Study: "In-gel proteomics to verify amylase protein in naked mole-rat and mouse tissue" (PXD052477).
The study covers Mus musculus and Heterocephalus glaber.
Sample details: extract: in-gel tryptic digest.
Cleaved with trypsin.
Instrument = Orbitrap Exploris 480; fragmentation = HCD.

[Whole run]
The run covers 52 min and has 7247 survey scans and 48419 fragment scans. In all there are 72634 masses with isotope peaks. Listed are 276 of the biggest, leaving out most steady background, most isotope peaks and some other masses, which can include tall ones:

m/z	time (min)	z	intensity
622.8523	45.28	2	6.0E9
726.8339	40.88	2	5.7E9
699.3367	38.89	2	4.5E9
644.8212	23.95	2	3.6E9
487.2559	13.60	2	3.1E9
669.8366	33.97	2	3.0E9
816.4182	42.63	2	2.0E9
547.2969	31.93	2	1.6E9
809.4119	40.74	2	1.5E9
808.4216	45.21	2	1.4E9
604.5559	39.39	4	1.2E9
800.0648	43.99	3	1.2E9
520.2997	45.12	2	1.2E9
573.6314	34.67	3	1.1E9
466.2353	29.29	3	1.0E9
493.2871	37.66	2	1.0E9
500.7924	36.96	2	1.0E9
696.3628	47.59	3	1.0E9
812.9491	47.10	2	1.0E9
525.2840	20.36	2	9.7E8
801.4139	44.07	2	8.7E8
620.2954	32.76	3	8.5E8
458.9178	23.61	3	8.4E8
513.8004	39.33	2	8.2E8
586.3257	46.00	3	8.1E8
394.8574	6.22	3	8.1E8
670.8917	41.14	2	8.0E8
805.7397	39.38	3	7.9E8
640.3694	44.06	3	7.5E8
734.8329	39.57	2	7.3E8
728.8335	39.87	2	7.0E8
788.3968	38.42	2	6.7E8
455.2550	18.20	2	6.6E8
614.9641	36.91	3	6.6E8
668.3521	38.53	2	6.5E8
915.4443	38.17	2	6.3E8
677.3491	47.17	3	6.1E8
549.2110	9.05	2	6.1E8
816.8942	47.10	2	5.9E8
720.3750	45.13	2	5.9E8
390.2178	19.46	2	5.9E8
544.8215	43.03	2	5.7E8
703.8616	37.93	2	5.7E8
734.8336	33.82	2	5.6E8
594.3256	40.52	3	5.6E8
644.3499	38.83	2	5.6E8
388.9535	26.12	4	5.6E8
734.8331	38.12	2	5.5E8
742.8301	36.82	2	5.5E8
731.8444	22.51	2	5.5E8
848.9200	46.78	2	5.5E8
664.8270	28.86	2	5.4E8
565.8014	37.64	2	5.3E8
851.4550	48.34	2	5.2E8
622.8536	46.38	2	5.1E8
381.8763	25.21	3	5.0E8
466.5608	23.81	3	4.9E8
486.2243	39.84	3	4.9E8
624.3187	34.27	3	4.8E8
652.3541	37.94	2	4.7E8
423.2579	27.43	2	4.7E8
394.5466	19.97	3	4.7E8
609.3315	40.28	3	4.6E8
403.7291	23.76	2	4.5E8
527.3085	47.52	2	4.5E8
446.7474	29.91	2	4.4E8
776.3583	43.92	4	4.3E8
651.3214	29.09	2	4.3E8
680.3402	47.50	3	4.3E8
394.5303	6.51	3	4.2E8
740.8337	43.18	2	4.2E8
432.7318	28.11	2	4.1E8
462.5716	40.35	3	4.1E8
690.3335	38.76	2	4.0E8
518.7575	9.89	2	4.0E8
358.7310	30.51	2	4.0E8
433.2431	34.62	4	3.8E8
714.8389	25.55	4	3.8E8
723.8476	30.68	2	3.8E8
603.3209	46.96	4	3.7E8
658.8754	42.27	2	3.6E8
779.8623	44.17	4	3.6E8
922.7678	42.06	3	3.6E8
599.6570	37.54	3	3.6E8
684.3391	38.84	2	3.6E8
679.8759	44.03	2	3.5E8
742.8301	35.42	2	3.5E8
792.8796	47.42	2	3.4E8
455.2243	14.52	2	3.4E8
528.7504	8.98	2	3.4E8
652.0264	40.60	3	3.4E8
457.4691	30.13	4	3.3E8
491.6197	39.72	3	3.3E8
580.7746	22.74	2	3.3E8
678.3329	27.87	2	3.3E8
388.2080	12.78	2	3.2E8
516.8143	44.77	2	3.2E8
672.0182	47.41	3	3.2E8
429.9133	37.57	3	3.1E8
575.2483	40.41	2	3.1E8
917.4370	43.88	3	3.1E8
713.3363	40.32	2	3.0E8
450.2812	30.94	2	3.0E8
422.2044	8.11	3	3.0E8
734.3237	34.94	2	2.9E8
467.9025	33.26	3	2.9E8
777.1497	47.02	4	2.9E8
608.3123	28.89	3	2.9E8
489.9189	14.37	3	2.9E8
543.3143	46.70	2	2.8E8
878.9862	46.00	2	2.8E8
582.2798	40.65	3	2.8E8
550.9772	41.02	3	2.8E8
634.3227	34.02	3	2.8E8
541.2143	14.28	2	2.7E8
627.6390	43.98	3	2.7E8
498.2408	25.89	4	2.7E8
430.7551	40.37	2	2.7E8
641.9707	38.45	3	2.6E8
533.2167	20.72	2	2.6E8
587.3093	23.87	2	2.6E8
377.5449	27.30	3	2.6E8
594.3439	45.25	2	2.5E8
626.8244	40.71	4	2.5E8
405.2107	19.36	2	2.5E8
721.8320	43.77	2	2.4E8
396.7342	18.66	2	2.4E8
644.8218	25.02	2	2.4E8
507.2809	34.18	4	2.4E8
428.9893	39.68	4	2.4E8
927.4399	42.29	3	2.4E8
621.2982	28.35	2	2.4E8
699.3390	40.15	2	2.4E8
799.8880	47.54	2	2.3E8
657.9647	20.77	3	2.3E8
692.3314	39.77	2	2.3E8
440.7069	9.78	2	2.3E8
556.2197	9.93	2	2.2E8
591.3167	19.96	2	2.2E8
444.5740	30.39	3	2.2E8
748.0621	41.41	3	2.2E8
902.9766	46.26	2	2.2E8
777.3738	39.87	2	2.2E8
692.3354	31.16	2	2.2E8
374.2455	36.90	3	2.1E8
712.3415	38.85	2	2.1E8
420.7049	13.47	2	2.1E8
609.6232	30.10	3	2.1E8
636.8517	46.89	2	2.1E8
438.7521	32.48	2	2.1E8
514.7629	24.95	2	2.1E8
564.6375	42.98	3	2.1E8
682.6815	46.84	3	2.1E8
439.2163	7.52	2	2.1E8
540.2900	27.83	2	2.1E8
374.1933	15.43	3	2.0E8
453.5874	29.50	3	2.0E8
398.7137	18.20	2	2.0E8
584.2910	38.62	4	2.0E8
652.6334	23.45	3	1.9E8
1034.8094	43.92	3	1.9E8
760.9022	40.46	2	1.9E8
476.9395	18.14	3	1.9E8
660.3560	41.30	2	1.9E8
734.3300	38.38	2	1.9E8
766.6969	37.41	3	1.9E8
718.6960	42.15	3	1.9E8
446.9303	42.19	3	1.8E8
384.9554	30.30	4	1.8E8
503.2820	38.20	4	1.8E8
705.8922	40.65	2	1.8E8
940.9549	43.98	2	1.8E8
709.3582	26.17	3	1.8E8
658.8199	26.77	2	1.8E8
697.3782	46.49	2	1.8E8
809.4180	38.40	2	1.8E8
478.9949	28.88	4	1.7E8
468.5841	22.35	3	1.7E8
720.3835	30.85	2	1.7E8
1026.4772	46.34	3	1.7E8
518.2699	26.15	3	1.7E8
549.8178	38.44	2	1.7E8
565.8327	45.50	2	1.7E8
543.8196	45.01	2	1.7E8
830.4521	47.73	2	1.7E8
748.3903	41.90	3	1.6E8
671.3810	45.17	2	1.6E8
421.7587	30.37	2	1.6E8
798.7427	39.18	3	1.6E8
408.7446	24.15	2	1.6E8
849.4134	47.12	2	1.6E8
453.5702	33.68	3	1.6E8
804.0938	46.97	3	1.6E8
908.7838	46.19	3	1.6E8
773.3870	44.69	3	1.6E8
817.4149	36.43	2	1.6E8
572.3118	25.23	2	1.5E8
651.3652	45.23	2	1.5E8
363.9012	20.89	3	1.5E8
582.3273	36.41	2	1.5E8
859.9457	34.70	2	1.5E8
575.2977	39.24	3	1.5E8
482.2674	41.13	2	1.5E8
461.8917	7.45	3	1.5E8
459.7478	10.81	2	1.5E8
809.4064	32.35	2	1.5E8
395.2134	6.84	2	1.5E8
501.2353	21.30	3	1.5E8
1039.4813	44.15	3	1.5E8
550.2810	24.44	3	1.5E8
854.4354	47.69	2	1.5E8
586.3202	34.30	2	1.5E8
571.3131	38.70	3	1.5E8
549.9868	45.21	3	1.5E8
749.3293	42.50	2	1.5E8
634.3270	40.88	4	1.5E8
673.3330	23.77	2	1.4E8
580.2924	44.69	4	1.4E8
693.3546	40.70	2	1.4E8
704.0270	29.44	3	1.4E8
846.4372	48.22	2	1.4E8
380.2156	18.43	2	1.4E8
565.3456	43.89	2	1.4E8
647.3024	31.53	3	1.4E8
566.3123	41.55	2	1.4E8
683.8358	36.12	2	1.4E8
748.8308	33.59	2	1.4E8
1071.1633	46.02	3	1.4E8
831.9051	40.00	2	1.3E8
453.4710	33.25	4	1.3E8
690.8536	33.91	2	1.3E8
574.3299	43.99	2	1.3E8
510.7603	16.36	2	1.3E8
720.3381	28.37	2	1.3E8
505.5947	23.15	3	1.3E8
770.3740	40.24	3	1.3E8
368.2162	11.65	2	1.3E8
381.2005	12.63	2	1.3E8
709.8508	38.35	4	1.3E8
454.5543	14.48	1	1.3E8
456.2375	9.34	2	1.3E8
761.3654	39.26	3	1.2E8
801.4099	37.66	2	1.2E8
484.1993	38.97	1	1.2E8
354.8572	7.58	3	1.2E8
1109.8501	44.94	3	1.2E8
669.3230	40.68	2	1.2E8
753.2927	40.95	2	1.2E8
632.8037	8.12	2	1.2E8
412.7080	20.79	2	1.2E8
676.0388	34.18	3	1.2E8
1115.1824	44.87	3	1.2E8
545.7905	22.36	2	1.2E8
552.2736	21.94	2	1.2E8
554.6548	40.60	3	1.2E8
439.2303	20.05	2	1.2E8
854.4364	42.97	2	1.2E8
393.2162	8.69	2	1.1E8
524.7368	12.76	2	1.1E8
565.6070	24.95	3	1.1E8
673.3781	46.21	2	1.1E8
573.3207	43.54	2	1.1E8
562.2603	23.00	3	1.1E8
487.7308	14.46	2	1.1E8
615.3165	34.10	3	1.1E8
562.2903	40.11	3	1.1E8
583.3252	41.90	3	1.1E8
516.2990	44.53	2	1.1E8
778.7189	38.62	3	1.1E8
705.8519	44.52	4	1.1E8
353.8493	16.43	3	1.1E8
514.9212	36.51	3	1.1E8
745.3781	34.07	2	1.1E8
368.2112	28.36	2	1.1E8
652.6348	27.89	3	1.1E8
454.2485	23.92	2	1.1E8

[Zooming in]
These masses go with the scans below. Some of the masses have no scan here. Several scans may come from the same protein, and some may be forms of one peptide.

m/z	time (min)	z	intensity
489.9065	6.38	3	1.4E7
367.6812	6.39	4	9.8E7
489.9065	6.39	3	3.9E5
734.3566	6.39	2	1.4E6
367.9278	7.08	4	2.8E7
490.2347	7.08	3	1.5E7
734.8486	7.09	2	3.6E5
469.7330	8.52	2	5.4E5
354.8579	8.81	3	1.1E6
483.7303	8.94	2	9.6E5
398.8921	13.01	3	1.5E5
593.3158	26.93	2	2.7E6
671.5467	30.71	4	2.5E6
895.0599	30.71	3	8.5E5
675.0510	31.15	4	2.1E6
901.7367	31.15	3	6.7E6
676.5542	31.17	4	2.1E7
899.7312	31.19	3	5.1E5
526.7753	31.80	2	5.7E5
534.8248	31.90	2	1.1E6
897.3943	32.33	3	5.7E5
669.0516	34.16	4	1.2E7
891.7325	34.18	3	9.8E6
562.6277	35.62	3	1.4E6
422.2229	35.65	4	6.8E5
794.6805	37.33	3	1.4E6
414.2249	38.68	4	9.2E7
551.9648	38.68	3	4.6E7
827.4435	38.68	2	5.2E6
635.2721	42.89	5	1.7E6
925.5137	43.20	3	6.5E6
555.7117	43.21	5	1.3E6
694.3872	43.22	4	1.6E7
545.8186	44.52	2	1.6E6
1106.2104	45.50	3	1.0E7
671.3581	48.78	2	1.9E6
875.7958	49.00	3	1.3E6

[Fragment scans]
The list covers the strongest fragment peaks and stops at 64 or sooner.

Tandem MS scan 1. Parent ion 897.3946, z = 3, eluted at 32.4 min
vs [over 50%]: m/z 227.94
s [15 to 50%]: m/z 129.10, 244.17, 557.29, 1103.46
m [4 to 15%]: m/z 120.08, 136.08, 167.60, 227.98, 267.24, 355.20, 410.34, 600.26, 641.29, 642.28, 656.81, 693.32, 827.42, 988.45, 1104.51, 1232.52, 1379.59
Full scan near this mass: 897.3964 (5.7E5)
Peak assignments: 244.17 [y2], 557.29 [y5], 988.45 [y9], 1103.46 [y10], 1232.52 [y11], 1379.59 [y12], 693.32 [b6], 129.10 [y1-H2O], 355.20 [y3-H2O], 120.08 [immonium F], 136.08 [immonium Y]
Best hit: YKDSAQKDDM[+15.9949]IFEDC[+57.0215]GN[+0.9840]VPSEPK
Confidence: 85%
Other contenders: other, 15%
From: Sodium/potassium-transporting ATPase subunit beta-1 (Atp1b1, P14094, Mus musculus)

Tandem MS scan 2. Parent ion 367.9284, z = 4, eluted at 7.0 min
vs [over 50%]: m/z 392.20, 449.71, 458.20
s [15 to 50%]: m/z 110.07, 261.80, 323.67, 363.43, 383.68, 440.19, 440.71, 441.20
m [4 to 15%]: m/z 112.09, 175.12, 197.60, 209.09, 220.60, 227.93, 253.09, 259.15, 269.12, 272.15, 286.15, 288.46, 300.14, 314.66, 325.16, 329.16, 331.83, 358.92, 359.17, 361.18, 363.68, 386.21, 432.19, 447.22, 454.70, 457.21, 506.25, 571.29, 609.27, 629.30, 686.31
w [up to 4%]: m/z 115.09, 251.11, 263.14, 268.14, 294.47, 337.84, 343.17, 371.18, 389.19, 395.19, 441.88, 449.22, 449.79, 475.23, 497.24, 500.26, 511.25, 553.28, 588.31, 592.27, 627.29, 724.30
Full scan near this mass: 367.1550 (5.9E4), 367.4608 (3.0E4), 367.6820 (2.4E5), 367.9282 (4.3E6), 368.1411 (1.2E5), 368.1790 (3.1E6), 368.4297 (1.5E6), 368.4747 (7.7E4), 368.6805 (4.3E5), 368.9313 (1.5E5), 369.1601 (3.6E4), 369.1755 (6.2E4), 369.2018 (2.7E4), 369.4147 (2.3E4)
Peak assignments: 175.12 [y1], 361.18 [y3], 259.15 [y4^2], 323.67 [y5^2], 392.20 [y6^2], 261.80 [y6^3], 449.71 [y7^2], 300.14 [y7^3], 506.25 [y8^2], 337.84 [y8^3], 592.27 [y10^2], 395.19 [y10^3], 447.22 [y11^3], 286.15 [b2], 343.17 [b3], 458.20 [b4], 571.29 [b5], 686.31 [b6], 389.19 [b10^3], 432.19 [b11^3], 500.26 [y4-NH3], 629.30 [y5-NH3], 314.66 [y5-H2O^2], 383.68 [y6-NH3^2], 440.71 [y7-H2O^2], 441.20 [y7-NH3^2], 497.24 [y8-H2O^2], 268.14 [b2-H2O], 269.12 [b2-NH3], 325.16 [b3-H2O], 440.19 [b4-H2O], 220.60 [b4-H2O^2], 553.28 [b5-H2O], 363.43 [prec-H2O^4], 363.68 [prec-NH3^4], 253.09 [internal N[+0.9840]H], 329.16 [internal RGD], 110.07 [immonium H], 112.09 [immonium R-NH3]
Best hit: ERGDIN[+0.9840]HERGER
Confidence: 99%
From: Sodium/potassium-transporting ATPase subunit beta-1 (Atp1b1, P14094, Mus musculus)

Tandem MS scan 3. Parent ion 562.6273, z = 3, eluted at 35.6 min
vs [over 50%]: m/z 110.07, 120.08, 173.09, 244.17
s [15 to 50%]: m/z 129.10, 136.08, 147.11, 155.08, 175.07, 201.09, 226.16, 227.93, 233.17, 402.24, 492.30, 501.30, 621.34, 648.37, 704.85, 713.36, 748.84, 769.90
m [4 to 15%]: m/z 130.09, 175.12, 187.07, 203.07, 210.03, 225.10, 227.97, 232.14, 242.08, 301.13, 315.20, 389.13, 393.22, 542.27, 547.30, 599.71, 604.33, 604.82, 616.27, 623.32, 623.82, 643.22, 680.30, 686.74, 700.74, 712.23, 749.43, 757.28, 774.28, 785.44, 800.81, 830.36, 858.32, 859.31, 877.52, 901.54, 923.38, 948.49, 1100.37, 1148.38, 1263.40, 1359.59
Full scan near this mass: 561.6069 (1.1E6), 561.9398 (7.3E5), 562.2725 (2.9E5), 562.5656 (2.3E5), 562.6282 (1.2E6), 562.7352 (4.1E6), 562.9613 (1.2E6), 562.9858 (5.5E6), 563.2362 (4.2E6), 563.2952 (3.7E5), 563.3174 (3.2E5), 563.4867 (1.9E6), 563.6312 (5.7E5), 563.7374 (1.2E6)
Peak assignments: 175.12 [y1], 232.14 [y2], 492.30 [y4], 621.34 [y5], 749.43 [y6], 877.52 [y7], 547.30 [y9^2], 604.33 [y10^2], 713.36 [y11^2], 769.90 [y12^2], 680.30 [b5], 704.85 [y11-NH3^2], 233.17 [a2], 120.08 [immonium F]
Best hit: FIW[+31.9898]NSEKKEFLGR
Confidence: 90%
From: Sodium/potassium-transporting ATPase subunit beta-1 (Atp1b1, P14094, Mus musculus)

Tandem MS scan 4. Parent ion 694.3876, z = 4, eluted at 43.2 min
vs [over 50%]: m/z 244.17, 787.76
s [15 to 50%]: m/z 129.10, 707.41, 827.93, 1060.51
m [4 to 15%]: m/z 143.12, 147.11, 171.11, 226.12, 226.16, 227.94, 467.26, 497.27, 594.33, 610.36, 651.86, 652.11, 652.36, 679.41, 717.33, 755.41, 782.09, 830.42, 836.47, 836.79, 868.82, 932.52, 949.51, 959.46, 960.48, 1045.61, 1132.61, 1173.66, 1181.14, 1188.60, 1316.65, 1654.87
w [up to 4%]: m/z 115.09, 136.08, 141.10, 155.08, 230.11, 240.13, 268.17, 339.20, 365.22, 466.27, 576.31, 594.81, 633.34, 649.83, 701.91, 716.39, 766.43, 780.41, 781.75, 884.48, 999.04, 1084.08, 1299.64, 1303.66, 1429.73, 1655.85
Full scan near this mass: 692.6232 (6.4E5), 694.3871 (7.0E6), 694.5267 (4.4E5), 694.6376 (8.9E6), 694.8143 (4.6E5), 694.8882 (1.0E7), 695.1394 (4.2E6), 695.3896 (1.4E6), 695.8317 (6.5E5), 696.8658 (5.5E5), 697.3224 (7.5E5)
Peak assignments: 147.11 [y1], 244.17 [y2], 960.48 [y8], 1303.66 [y11], 716.39 [y12^2], 780.41 [y13^2], 949.51 [y16^2], 633.34 [y16^3], 836.47 [y22^3], 868.82 [y23^3], 651.86 [y23^4], 171.11 [b2], 268.17 [b3], 365.22 [b4], 129.10 [y1-H2O], 226.16 [y2-H2O], 1654.87 [y14-H2O], 1655.85 [y14-NH3], 143.12 [a2], 339.20 [internal QIP], 466.27 [internal PPGLT], 467.26 [internal QIPQ], 497.27 [internal PGLTQ], 594.33 [internal PPGLTQ], 610.36 [internal PGLTQI], 652.11 [y23^4+i], 652.36 [y23^4+2i]
Best hit: VAPPGLTQIPQIQKTEISFRPNDPK
Confidence: 90%
From: Sodium/potassium-transporting ATPase subunit beta-1 (Atp1b1, P14094, Mus musculus)

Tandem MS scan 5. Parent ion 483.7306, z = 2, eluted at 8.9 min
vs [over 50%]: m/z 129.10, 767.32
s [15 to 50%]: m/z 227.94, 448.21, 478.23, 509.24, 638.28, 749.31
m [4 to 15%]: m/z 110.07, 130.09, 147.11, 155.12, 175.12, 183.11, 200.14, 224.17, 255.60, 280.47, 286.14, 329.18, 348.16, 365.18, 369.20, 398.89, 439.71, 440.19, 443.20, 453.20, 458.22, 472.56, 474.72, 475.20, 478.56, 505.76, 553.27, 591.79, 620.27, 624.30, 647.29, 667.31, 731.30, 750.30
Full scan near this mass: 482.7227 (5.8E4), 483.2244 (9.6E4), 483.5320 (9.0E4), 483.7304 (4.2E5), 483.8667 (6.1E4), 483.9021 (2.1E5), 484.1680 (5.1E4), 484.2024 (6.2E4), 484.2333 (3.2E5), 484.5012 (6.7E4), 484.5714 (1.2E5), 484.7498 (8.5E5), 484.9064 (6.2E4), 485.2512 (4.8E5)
Peak assignments: 147.11 [y1], 365.18 [y2], 509.24 [y4], 638.28 [y5], 767.32 [y6], 448.21 [y7^2], 200.14 [b2], 329.18 [b3], 458.22 [b4], 129.10 [y1-H2O], 130.09 [y1-NH3], 348.16 [y2-NH3], 620.27 [y5-H2O], 749.31 [y6-H2O], 750.30 [y6-NH3], 183.11 [b2-NH3], 474.72 [prec-H2O^2]
Best hit: AKEEGSW[+31.9898]K
Confidence: 90%
From: Sodium/potassium-transporting ATPase subunit beta-1 (Atp1b1, P14094, Mus musculus)

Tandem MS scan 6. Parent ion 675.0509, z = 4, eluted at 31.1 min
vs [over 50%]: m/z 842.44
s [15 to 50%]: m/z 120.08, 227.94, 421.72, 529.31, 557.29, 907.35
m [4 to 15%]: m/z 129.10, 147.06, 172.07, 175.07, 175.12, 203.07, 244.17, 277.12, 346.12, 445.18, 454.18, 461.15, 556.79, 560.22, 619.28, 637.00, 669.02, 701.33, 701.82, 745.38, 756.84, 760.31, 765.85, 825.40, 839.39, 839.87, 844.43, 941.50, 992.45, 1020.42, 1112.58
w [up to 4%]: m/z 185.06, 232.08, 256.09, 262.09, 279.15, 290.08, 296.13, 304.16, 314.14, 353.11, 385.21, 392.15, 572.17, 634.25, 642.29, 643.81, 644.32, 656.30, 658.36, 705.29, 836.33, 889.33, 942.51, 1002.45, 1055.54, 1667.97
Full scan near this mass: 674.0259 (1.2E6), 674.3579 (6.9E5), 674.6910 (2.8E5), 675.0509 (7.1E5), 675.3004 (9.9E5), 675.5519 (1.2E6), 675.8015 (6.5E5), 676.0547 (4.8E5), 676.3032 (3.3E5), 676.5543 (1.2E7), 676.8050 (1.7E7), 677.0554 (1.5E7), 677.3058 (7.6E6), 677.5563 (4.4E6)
Peak assignments: 175.12 [y1], 304.16 [y2], 529.31 [y4], 658.36 [y5], 745.38 [y6], 842.44 [y7], 421.72 [y7^2], 941.50 [y8], 1055.54 [y9], 1112.58 [y10], 556.79 [y10^2], 643.81 [y11^2], 701.33 [y12^2], 765.85 [y13^2], 839.39 [y14^2], 203.07 [b2], 760.31 [b7], 907.35 [b8], 454.18 [b8^2], 1020.42 [b9], 825.40 [y7-NH3], 756.84 [y13-H2O^2], 185.06 [b2-H2O], 256.09 [b3-H2O], 314.14 [b6-H2O^2], 889.33 [b8-H2O], 175.07 [a2], 172.07 [internal GN], 232.08 [internal C[+71.0371]G], 262.09 [internal DC[+71.0371]-CO], 277.12 [internal FE], 290.08 [internal DC[+71.0371]], 346.12 [internal C[+71.0371]GN], 445.18 [internal C[+71.0371]GNV], 461.15 [internal DC[+71.0371]GN], 120.08 [immonium F]
Best hit: DSAQKDDM[+15.9949]IFEDC[+71.0371]GNVPSEPKER
Confidence: 90%
From: Sodium/potassium-transporting ATPase subunit beta-1 (Atp1b1, P14094, Mus musculus)

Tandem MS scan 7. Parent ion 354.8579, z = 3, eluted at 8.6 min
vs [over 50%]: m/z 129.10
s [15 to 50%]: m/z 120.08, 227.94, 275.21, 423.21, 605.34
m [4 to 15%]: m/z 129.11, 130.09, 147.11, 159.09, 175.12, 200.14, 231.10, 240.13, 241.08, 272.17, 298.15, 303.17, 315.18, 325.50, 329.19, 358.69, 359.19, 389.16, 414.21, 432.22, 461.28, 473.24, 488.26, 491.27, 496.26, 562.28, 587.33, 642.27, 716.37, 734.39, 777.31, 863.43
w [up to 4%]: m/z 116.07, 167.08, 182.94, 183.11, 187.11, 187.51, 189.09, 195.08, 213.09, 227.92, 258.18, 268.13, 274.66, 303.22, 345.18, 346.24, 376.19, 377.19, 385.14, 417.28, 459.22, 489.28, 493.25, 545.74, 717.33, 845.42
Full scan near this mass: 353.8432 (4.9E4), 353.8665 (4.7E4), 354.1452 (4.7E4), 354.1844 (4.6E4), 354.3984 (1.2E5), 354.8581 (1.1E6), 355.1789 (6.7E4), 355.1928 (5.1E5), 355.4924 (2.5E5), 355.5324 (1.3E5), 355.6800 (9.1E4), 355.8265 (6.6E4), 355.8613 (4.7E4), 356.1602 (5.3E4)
Compared with scan 5, this peptide measures about 96.11 Da heavier. Recurring here: scan 5's b2, b3 and y1. Moved by the same mass, divided by the ion's charge: scan 5's y2 to 461.28 (y3 here), y4 to 605.34 (y5 here), y5 to 734.39 (y6 here), y6 to 863.43 (y7 here), y7^2 to 496.26 (y8^2 here).
Peak assignments: 147.11 [y1], 275.21 [y2], 461.28 [y3], 274.66 [y4^2], 605.34 [y5], 303.17 [y5^2], 734.39 [y6], 863.43 [y7], 432.22 [y7^2], 496.26 [y8^2], 200.14 [b2], 329.19 [b3], 129.10 [y1-H2O], 130.09 [y1-NH3], 258.18 [y2-NH3], 587.33 [y5-H2O], 716.37 [y6-H2O], 358.69 [y6-H2O^2], 845.42 [y7-H2O], 423.21 [y7-H2O^2], 183.11 [b2-NH3], 159.09 [immonium W]
Best hit: AKEEGSWKK
Confidence: 99%
From: Sodium/potassium-transporting ATPase subunit beta-1 (Atp1b1, P14094, Mus musculus)

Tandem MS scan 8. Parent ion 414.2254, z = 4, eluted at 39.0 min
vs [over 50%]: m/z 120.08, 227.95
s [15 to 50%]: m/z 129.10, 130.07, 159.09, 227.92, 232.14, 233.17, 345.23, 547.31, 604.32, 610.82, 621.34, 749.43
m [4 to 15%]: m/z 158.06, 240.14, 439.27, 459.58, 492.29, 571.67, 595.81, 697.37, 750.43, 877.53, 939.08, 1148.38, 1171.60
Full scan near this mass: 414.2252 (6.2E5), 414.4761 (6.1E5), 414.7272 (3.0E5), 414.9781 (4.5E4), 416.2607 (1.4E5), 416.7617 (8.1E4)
Against scan 3, this peptide measures about 31.99 Da lighter. The peaks in common include scan 3's y2, y4, y5, y6, y7, y9^2 and y10^2. Moved by the same mass, divided by the ion's charge: that scan's y11^2 to 697.37.
Peak assignments: 232.14 [y2], 345.23 [y3], 492.29 [y4], 621.34 [y5], 749.43 [y6], 877.53 [y7], 439.27 [y7^2], 547.31 [y9^2], 604.32 [y10^2], 697.37 [y11^2], 595.81 [y10-NH3^2], 233.17 [a2], 120.08 [immonium F], 159.09 [immonium W]
Best hit: FIWNSEKKEFLGR
Confidence: 99%
From: Sodium/potassium-transporting ATPase subunit beta-1 (Atp1b1, P14094, Mus musculus)

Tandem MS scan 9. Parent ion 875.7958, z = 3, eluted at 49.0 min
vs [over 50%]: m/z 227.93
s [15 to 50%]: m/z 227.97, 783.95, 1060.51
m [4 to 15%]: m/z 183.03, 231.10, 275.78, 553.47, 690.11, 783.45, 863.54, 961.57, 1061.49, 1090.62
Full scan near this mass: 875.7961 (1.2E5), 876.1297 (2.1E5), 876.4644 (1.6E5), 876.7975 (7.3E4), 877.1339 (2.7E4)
Peak assignments: 961.57 [y8], 1090.62 [y9], 783.45 [y13^2], 231.10 [b2], 1060.51 [b9], 783.95 [y13^2+i]
Best hit: TEISFRPNDPKSYEAYVLNIIR
Confidence: 60%
Other contenders: other, 40%
From: Sodium/potassium-transporting ATPase subunit beta-1 (Atp1b1, P14094, Mus musculus), if the peptide is right

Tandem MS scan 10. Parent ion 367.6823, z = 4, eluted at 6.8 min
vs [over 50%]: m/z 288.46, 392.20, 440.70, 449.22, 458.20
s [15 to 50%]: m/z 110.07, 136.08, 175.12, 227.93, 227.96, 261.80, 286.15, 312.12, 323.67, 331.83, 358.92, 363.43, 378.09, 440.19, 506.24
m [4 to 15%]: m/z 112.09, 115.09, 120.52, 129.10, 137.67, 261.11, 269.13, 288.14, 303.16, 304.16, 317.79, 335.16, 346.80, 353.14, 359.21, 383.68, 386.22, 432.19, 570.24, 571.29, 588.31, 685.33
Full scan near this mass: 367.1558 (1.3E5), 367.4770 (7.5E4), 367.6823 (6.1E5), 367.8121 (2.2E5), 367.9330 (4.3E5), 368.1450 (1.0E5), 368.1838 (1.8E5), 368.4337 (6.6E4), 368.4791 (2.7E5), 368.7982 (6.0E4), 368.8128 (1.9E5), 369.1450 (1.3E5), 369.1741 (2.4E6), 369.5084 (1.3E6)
Relative to scan 2, the neutral mass is about 0.98 Da lighter. Recurring here: that scan's b2, b4, b5, y1, y5^2, y6^2 and y6^3. Moved by the same mass, divided by the ion's charge: scan 2's b6 to 685.33, y7^2 to 449.22.
Peak assignments: 175.12 [y1], 304.16 [y2], 323.67 [y5^2], 392.20 [y6^2], 261.80 [y6^3], 449.22 [y7^2], 286.15 [b2], 458.20 [b4], 571.29 [b5], 685.33 [b6], 383.68 [y6-NH3^2], 440.70 [y7-NH3^2], 269.13 [b2-NH3], 440.19 [b4-H2O], 363.43 [prec-NH3^4], 110.07 [immonium H], 112.09 [immonium R-NH3]
Best hit: ERGDINHERGER
Confidence: 99%
From: Sodium/potassium-transporting ATPase subunit beta-1 (Atp1b1, P14094, Mus musculus)

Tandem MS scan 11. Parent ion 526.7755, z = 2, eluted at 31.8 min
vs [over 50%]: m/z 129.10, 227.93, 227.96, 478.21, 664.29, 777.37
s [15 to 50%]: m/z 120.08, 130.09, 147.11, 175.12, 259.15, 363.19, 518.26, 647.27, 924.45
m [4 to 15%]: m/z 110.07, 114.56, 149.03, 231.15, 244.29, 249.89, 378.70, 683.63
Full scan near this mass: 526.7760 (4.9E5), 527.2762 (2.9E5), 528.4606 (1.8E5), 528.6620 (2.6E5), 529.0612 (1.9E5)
Peak assignments: 147.11 [y1], 363.19 [y3], 478.21 [y4], 664.29 [y5], 777.37 [y6], 924.45 [y7], 129.10 [y1-H2O], 130.09 [y1-NH3], 647.27 [y5-NH3], 259.15 [b2-NH3], 518.26 [prec-NH3^2], 120.08 [immonium F]
Best hit: KFIWN[+0.9840]SEK
Confidence: 95%
From: Sodium/potassium-transporting ATPase subunit beta-1 (Atp1b1, P14094, Mus musculus)

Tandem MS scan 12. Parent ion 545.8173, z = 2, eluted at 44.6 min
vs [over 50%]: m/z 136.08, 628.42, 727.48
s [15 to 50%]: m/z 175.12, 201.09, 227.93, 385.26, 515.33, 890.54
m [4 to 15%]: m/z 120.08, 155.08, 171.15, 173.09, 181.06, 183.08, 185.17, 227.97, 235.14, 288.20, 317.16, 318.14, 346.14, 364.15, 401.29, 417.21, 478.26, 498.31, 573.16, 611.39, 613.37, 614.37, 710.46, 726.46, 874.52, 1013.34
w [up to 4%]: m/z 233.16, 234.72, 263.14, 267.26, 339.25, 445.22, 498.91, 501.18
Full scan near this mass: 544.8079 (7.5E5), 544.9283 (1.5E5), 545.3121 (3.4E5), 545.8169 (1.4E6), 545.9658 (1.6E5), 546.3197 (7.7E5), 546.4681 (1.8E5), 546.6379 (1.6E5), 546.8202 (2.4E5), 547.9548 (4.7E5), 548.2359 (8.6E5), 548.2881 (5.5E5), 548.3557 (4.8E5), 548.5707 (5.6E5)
Peak assignments: 175.12 [y1], 288.20 [y2], 401.29 [y3], 515.33 [y4], 628.42 [y5], 727.48 [y6], 890.54 [y7], 201.09 [b2], 364.15 [b3], 498.31 [y4-NH3], 611.39 [y5-NH3], 710.46 [y6-NH3], 183.08 [b2-H2O], 346.14 [b3-H2O], 173.09 [a2], 235.14 [internal YV-CO], 263.14 [internal YV], 136.08 [immonium Y]
Best hit: EAYVLNIIR
Confidence: 99%
From: Sodium/potassium-transporting ATPase subunit beta-1 (Atp1b1, P14094, Mus musculus)

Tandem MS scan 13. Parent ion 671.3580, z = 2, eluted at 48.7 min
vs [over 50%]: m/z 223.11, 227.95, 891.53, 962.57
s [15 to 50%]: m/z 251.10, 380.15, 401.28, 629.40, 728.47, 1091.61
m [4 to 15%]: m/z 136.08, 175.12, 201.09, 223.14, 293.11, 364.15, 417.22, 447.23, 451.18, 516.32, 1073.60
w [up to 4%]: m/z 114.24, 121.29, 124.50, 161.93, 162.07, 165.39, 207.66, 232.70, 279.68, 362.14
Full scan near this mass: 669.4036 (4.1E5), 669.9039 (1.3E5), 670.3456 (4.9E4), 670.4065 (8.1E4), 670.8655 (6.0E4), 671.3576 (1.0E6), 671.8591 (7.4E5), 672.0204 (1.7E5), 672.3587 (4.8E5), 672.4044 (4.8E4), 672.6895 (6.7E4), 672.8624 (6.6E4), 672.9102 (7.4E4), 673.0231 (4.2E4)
Peak assignments: 175.12 [y1], 401.28 [y3], 516.32 [y4], 629.40 [y5], 728.47 [y6], 891.53 [y7], 962.57 [y8], 1091.61 [y9], 251.10 [b2], 380.15 [b3], 451.18 [b4], 1073.60 [y9-H2O], 362.14 [b3-H2O], 223.11 [a2], 201.09 [internal EA], 293.11 [internal YE], 364.15 [internal YEA], 136.08 [immonium Y]
Best hit: SYEAYVLN[+0.9840]IIR
Confidence: 99%
From: Sodium/potassium-transporting ATPase subunit beta-1 (Atp1b1, P14094, Mus musculus)

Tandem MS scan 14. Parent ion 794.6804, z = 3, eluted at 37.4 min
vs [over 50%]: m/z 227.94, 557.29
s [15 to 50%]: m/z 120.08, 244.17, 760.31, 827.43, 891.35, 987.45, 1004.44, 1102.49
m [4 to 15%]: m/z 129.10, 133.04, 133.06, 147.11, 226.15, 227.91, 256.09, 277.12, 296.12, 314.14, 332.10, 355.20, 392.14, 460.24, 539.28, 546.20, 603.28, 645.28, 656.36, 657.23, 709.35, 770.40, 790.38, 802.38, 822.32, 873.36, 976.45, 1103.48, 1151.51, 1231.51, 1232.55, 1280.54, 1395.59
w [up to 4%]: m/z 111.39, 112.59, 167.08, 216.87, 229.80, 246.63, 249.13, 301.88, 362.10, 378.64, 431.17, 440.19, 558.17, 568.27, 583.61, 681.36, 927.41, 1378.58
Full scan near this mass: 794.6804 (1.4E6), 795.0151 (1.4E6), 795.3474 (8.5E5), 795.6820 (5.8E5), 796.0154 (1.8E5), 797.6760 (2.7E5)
Peak assignments: 147.11 [y1], 244.17 [y2], 460.24 [y4], 557.29 [y5], 656.36 [y6], 770.40 [y7], 827.43 [y8], 987.45 [y9], 1102.49 [y10], 1231.51 [y11], 1378.58 [y12], 645.28 [b6], 760.31 [b7], 891.35 [b8], 1004.44 [b9], 1151.51 [b10], 1280.54 [b11], 1395.59 [b12], 129.10 [y1-H2O], 226.15 [y2-H2O], 355.20 [y3-H2O], 539.28 [y5-H2O], 256.09 [b3-H2O], 314.14 [b6-H2O^2], 249.13 [internal FE-CO], 277.12 [internal FE], 332.10 [internal C[+57.0215]GN], 362.10 [internal DDM], 392.14 [internal FED], 120.08 [immonium F], 133.04 [immonium C(cam)]
Best hit: DSAQKDDMIFEDC[+57.0215]GNVPSEPK
Confidence: 99%
From: Sodium/potassium-transporting ATPase subunit beta-1 (Atp1b1, P14094, Mus musculus)

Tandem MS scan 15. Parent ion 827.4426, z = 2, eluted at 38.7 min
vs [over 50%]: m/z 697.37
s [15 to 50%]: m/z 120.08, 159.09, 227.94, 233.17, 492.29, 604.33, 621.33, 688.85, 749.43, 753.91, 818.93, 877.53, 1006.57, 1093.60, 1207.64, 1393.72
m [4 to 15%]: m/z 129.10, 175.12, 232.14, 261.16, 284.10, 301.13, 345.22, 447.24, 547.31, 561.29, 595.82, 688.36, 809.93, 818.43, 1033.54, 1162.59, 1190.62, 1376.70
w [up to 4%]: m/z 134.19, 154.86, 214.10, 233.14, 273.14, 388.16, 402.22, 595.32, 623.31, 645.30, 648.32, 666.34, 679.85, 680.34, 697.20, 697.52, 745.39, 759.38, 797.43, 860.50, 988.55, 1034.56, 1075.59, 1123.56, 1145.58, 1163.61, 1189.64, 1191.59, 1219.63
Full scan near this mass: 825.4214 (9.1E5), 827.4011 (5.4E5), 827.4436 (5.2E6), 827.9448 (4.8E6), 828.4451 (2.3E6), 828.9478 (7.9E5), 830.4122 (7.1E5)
Same neutral mass as scan 8, at another charge and at about the same time. Recurring here: scan 8's y3, y4, y5, y6, y7, y9^2, y10^2 and y11^2.
Peak assignments: 175.12 [y1], 232.14 [y2], 345.22 [y3], 492.29 [y4], 621.33 [y5], 749.43 [y6], 877.53 [y7], 1006.57 [y8], 1093.60 [y9], 547.31 [y9^2], 1207.64 [y10], 604.33 [y10^2], 1393.72 [y11], 697.37 [y11^2], 753.91 [y12^2], 261.16 [b2], 447.24 [b3], 561.29 [b4], 648.32 [b5], 1162.59 [b9], 860.50 [y7-NH3], 988.55 [y8-H2O], 1075.59 [y9-H2O], 1189.64 [y10-H2O], 1190.62 [y10-NH3], 595.32 [y10-H2O^2], 595.82 [y10-NH3^2], 1376.70 [y11-NH3], 688.36 [y11-H2O^2], 688.85 [y11-NH3^2], 745.39 [y12-NH3^2], 233.17 [a2], 818.43 [prec-H2O^2], 818.93 [prec-NH3^2], 273.14 [internal WN-CO], 301.13 [internal WN], 388.16 [internal WNS], 120.08 [immonium F], 159.09 [immonium W]
Best hit: FIWNSEKKEFLGR
Confidence: 99%
From: Sodium/potassium-transporting ATPase subunit beta-1 (Atp1b1, P14094, Mus musculus)

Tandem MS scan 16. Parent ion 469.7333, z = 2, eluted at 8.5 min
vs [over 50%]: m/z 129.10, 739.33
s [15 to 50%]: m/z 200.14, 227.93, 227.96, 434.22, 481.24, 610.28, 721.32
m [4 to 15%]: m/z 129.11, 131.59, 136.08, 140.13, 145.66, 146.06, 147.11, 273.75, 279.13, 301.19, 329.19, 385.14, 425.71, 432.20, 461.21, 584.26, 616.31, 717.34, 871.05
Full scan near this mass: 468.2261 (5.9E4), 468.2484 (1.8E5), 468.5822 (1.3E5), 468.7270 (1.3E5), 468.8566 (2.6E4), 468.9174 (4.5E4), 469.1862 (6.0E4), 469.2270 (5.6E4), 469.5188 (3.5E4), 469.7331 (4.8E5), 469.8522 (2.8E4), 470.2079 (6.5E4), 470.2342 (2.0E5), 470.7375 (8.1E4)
Against scan 5, the neutral mass is about 27.99 Da lighter. The peaks in common include scan 5's b2 and y1. Shifted by that mass, divided by the ion's charge: that scan's y4 to 481.24, y5 to 610.28, y6 to 739.33, y7^2 to 434.22.
Peak assignments: 147.11 [y1], 481.24 [y4], 610.28 [y5], 739.33 [y6], 434.22 [y7^2], 200.14 [b2], 129.10 [y1-H2O], 721.32 [y6-H2O], 425.71 [y7-NH3^2], 301.19 [a3]
Best hit: AKEEGSW[+3.9949]K
Confidence: 85%
Other contenders: other, 15%
From: Sodium/potassium-transporting ATPase subunit beta-1 (Atp1b1, P14094, Mus musculus)

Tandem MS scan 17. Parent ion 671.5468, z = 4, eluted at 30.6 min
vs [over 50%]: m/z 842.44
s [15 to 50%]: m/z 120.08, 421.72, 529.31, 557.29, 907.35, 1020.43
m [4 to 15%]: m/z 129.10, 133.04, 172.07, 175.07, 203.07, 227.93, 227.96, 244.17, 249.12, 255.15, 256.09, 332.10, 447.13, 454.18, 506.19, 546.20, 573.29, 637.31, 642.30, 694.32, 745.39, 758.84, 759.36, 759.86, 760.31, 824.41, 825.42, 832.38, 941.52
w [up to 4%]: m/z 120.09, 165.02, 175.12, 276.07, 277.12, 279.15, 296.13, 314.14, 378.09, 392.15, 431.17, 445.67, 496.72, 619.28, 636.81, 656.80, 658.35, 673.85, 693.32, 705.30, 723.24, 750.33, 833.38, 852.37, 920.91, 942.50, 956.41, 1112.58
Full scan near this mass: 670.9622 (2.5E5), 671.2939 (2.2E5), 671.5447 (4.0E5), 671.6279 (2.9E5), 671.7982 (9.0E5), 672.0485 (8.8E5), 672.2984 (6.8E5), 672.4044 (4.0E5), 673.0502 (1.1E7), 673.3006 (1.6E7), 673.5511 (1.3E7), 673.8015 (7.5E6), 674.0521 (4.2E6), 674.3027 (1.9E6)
Compared with scan 6, this peptide measures about 14.02 Da lighter. Recurring here: scan 6's y1, y4, y5, y6, y7, y7^2, y8 and y10. Moved by the same mass, divided by the ion's charge: scan 6's y11^2 to 636.81, y12^2 to 694.32, y13^2 to 758.84, y14^2 to 832.38.
Peak assignments: 175.12 [y1], 529.31 [y4], 658.35 [y5], 745.39 [y6], 842.44 [y7], 421.72 [y7^2], 941.52 [y8], 1112.58 [y10], 636.81 [y11^2], 694.32 [y12^2], 758.84 [y13^2], 832.38 [y14^2], 203.07 [b2], 760.31 [b7], 907.35 [b8], 454.18 [b8^2], 1020.43 [b9], 825.42 [y7-NH3], 750.33 [y13-NH3^2], 256.09 [b3-H2O], 314.14 [b6-H2O^2], 445.67 [b8-NH3^2], 175.07 [a2], 172.07 [internal GN], 249.12 [internal FE-CO], 276.07 [internal DC[+57.0215]], 277.12 [internal FE], 332.10 [internal C[+57.0215]GN], 392.15 [internal FED], 447.13 [internal DC[+57.0215]GN], 120.08 [immonium F], 133.04 [immonium C(cam)]
Best hit: DSAQKDDM[+15.9949]IFEDC[+57.0215]GNVPSEPKER
Confidence: 99%
From: Sodium/potassium-transporting ATPase subunit beta-1 (Atp1b1, P14094, Mus musculus)

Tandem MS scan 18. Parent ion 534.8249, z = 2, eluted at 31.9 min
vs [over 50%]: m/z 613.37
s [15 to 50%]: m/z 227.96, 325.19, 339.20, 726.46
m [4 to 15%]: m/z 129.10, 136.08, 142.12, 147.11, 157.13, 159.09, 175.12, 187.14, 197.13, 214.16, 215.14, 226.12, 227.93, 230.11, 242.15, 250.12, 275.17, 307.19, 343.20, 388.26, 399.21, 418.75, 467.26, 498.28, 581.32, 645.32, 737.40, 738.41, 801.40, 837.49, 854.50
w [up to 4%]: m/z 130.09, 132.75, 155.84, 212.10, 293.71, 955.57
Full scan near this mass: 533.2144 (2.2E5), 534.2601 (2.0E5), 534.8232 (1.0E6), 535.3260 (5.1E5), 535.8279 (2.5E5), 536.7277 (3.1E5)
Peak assignments: 147.11 [y1], 275.17 [y2], 388.26 [y3], 613.37 [y5], 307.19 [y5^2], 726.46 [y6], 854.50 [y7], 215.14 [b2], 343.20 [b3], 129.10 [y1-H2O], 130.09 [y1-NH3], 837.49 [y7-NH3], 197.13 [b2-H2O], 325.19 [b3-H2O], 187.14 [a2], 212.10 [internal TQ-H2O], 214.16 [internal QI-CO], 226.12 [internal PQ], 230.11 [internal TQ], 242.15 [internal QI], 339.20 [internal QIP], 467.26 [internal QIPQ]
Best hit: LTQIPQIQK
Confidence: 99%
From: Sodium/potassium-transporting ATPase subunit beta-1 (Atp1b1, P14094, Mus musculus)

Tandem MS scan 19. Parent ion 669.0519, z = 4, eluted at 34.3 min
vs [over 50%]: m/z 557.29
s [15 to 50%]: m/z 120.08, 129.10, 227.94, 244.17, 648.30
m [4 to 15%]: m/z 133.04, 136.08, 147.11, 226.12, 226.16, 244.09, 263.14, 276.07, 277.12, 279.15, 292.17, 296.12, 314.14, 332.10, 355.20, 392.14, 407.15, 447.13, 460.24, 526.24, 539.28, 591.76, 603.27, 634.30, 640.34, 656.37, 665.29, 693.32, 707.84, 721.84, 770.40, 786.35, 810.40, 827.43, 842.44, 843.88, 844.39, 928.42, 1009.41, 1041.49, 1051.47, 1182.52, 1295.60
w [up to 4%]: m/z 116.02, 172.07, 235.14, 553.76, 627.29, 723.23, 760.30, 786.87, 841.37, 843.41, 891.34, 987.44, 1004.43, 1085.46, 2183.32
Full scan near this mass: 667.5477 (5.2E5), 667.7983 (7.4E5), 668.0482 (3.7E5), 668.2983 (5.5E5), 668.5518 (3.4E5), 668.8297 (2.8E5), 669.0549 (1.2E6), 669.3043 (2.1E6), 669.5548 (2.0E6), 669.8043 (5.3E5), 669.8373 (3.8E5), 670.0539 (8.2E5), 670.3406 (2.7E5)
Relative to scan 14, this peptide measures about 291.16 Da heavier. Recurring here: that scan's y1, y2, y4, y5, y6, y7 and y8. Moved by the same mass: scan 14's b7 to 1051.47 (b9 here), b8 to 1182.52 (b10 here), b9 to 1295.60 (b11 here).
Peak assignments: 147.11 [y1], 244.17 [y2], 460.24 [y4], 557.29 [y5], 279.15 [y5^2], 656.37 [y6], 770.40 [y7], 827.43 [y8], 292.17 [b2], 693.32 [b6], 1051.47 [b9], 526.24 [b9^2], 1182.52 [b10], 591.76 [b10^2], 1295.60 [b11], 648.30 [b11^2], 721.84 [b12^2], 786.35 [b13^2], 843.88 [b14^2], 1009.41 [b17^2], 129.10 [y1-H2O], 226.16 [y2-H2O], 355.20 [y3-H2O], 539.28 [y5-H2O], 810.40 [y8-NH3], 1085.46 [y10-NH3], 172.07 [internal GN], 276.07 [internal DC[+57.0215]], 277.12 [internal FE], 296.12 [internal PSE-H2O], 314.14 [internal PSE], 332.10 [internal C[+57.0215]GN], 392.14 [internal FED], 447.13 [internal DC[+57.0215]GN], 120.08 [immonium F], 133.04 [immonium C(cam)], 136.08 [immonium Y]
Best hit: YKDSAQKDDMIFEDC[+57.0215]GNVPSEPK
Confidence: 99%
From: Sodium/potassium-transporting ATPase subunit beta-1 (Atp1b1, P14094, Mus musculus)

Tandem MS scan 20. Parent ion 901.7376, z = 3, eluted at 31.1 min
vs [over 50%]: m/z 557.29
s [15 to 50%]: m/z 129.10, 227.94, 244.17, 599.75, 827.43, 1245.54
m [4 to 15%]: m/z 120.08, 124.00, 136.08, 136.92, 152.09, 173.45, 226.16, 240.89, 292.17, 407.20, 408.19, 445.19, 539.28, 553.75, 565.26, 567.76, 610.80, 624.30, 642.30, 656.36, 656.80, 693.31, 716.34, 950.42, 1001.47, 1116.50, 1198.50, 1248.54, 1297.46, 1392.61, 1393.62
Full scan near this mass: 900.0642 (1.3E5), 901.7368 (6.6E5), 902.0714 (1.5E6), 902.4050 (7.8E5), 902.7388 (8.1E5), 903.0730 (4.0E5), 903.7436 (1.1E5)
Compared with scan 1, the neutral mass is about 13.03 Da heavier. Recurring here: scan 1's b6, y2 and y5. Shifted by that mass: that scan's y9 to 1001.47, y10 to 1116.50, y11 to 1245.54, y12 to 1392.61.
Peak assignments: 244.17 [y2], 557.29 [y5], 656.36 [y6], 827.43 [y8], 1001.47 [y9], 1116.50 [y10], 1245.54 [y11], 1392.61 [y12], 292.17 [b2], 407.20 [b3], 565.26 [b5], 693.31 [b6], 1198.50 [b10], 599.75 [b10^2], 129.10 [y1-H2O], 226.16 [y2-H2O], 539.28 [y5-H2O], 120.08 [immonium F], 136.08 [immonium Y]
Best hit: YKDSAQKDDM[+15.9949]IFEDC[+71.0371]GNVPSEPK
Confidence: 90%
From: Sodium/potassium-transporting ATPase subunit beta-1 (Atp1b1, P14094, Mus musculus)

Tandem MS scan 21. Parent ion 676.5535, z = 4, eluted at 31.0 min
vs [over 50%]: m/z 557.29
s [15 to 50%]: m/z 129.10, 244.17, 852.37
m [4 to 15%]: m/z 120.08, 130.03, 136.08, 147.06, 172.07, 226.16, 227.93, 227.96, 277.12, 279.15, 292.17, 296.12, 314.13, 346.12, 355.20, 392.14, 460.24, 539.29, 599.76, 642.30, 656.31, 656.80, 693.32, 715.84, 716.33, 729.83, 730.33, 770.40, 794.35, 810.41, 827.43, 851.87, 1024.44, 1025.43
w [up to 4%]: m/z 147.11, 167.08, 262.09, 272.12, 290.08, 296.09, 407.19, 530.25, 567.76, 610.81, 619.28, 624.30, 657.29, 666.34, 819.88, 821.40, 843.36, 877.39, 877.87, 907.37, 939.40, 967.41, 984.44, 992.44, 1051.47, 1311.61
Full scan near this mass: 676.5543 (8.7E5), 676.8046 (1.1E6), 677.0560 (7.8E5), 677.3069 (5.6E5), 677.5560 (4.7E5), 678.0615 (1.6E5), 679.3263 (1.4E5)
The same neutral mass as scan 20, in a different charge state and at about the same time. The peaks in common include that scan's b2, b3, b6, b10^2, y2, y5 and y8.
Peak assignments: 147.11 [y1], 244.17 [y2], 460.24 [y4], 557.29 [y5], 279.15 [y5^2], 770.40 [y7], 827.43 [y8], 292.17 [b2], 407.19 [b3], 693.32 [b6], 1051.47 [b9], 599.76 [b10^2], 729.83 [b12^2], 794.35 [b13^2], 851.87 [b14^2], 967.41 [b16^2], 1024.44 [b17^2], 129.10 [y1-H2O], 226.16 [y2-H2O], 355.20 [y3-H2O], 539.29 [y5-H2O], 810.41 [y8-NH3], 984.44 [y9-NH3], 843.36 [b14-NH3^2], 172.07 [internal GN], 262.09 [internal DC[+71.0371]-CO], 277.12 [internal FE], 290.08 [internal DC[+71.0371]], 296.12 [internal PSE-H2O], 314.13 [internal PSE], 346.12 [internal C[+71.0371]GN], 392.14 [internal FED], 120.08 [immonium F], 136.08 [immonium Y], 730.33 [b12^2+i], 852.37 [b14^2+i]
Best hit: YKDSAQKDDM[+15.9949]IFEDC[+71.0371]GNVPSEPK
Confidence: 90%
From: Sodium/potassium-transporting ATPase subunit beta-1 (Atp1b1, P14094, Mus musculus)

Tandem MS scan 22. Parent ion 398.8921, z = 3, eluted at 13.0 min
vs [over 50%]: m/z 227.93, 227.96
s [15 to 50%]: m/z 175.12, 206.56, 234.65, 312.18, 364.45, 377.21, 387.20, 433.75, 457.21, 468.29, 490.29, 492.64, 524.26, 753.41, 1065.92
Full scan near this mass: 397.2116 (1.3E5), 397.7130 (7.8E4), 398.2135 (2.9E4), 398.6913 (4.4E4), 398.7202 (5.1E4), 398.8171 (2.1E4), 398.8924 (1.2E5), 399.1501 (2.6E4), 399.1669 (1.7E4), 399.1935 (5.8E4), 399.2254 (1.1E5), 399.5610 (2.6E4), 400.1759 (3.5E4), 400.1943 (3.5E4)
Peak assignments: 175.12 [y1], 387.20 [y3], 524.26 [y4], 753.41 [y6], 377.21 [y6^2], 433.75 [y7^2], 490.29 [y8^2]
Best hit: NTLITKHPDR
Confidence: 99%
From: Peripheral plasma membrane protein CASK (Cask, O70589, Mus musculus)

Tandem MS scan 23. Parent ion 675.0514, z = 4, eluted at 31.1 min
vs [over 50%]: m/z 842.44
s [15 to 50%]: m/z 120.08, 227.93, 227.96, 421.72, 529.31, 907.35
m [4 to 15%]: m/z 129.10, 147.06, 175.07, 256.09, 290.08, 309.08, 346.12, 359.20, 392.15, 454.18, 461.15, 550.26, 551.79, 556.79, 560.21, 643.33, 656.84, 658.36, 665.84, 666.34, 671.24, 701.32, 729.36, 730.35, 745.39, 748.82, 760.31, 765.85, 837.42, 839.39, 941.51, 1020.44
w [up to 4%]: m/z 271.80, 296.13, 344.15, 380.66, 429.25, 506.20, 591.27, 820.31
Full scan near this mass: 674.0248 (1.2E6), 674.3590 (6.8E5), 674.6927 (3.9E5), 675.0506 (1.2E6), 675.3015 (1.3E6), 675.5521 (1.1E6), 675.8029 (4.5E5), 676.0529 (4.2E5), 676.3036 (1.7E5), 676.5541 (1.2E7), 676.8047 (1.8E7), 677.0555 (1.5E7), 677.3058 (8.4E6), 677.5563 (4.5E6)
Peak assignments: nothing assigned
Best hit: no peptide assigned

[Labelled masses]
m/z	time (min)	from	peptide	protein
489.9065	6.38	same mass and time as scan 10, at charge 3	ERGDINHERGER	Atp1b1
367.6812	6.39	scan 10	ERGDINHERGER	Atp1b1
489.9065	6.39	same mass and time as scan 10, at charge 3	ERGDINHERGER	Atp1b1
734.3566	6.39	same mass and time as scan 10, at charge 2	ERGDINHERGER	Atp1b1
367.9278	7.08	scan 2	ERGDIN[+0.9840]HERGER	Atp1b1
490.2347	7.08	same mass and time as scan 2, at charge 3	ERGDIN[+0.9840]HERGER	Atp1b1
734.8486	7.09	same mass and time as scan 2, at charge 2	ERGDIN[+0.9840]HERGER	Atp1b1
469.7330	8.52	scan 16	AKEEGSW[+3.9949]K	Atp1b1
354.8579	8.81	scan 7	AKEEGSWKK	Atp1b1
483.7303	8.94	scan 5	AKEEGSW[+31.9898]K	Atp1b1
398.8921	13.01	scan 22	NTLITKHPDR	Cask
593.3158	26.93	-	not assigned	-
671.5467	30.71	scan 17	DSAQKDDM[+15.9949]IFEDC[+57.0215]GNVPSEPKER	Atp1b1
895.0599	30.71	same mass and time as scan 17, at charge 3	DSAQKDDM[+15.9949]IFEDC[+57.0215]GNVPSEPKER	Atp1b1
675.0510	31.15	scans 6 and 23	DSAQKDDM[+15.9949]IFEDC[+71.0371]GNVPSEPKER	Atp1b1
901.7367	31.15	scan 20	YKDSAQKDDM[+15.9949]IFEDC[+71.0371]GNVPSEPK	Atp1b1
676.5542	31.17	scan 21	YKDSAQKDDM[+15.9949]IFEDC[+71.0371]GNVPSEPK	Atp1b1
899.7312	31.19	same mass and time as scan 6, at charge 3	DSAQKDDM[+15.9949]IFEDC[+71.0371]GNVPSEPKER	Atp1b1
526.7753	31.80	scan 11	KFIWN[+0.9840]SEK	Atp1b1
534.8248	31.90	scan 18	LTQIPQIQK	Atp1b1
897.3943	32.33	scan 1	YKDSAQKDDM[+15.9949]IFEDC[+57.0215]GN[+0.9840]VPSEPK	Atp1b1
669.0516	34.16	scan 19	YKDSAQKDDMIFEDC[+57.0215]GNVPSEPK	Atp1b1
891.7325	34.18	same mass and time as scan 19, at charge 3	YKDSAQKDDMIFEDC[+57.0215]GNVPSEPK	Atp1b1
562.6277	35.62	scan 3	FIW[+31.9898]NSEKKEFLGR	Atp1b1
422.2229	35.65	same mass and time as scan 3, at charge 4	FIW[+31.9898]NSEKKEFLGR	Atp1b1
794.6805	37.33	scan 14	DSAQKDDMIFEDC[+57.0215]GNVPSEPK	Atp1b1
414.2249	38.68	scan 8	FIWNSEKKEFLGR	Atp1b1
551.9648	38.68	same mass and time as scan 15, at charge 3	FIWNSEKKEFLGR	Atp1b1
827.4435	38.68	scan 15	FIWNSEKKEFLGR	Atp1b1
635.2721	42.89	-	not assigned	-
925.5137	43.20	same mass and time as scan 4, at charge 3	VAPPGLTQIPQIQKTEISFRPNDPK	Atp1b1
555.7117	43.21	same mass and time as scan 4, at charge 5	VAPPGLTQIPQIQKTEISFRPNDPK	Atp1b1
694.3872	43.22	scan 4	VAPPGLTQIPQIQKTEISFRPNDPK	Atp1b1
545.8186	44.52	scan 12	EAYVLNIIR	Atp1b1
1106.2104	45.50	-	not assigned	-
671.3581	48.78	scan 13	SYEAYVLN[+0.9840]IIR	Atp1b1
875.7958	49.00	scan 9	TEISFRPNDPKSYEAYVLNIIR (uncertain)	Atp1b1, if the peptide is right

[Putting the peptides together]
- Scans 1, 2, 3, 4, 5, 6, 7, 8, 10, 11, 12, 13, 14, 15, 16, 17, 18, 19, 20 and 21: 12 peptides of Sodium/potassium-transporting ATPase subunit beta-1 (Atp1b1, P14094, Mus musculus). These scans cover residues 6-27, 72-107 and 112-146 of its 304 residues. Scan 9 may belong here too.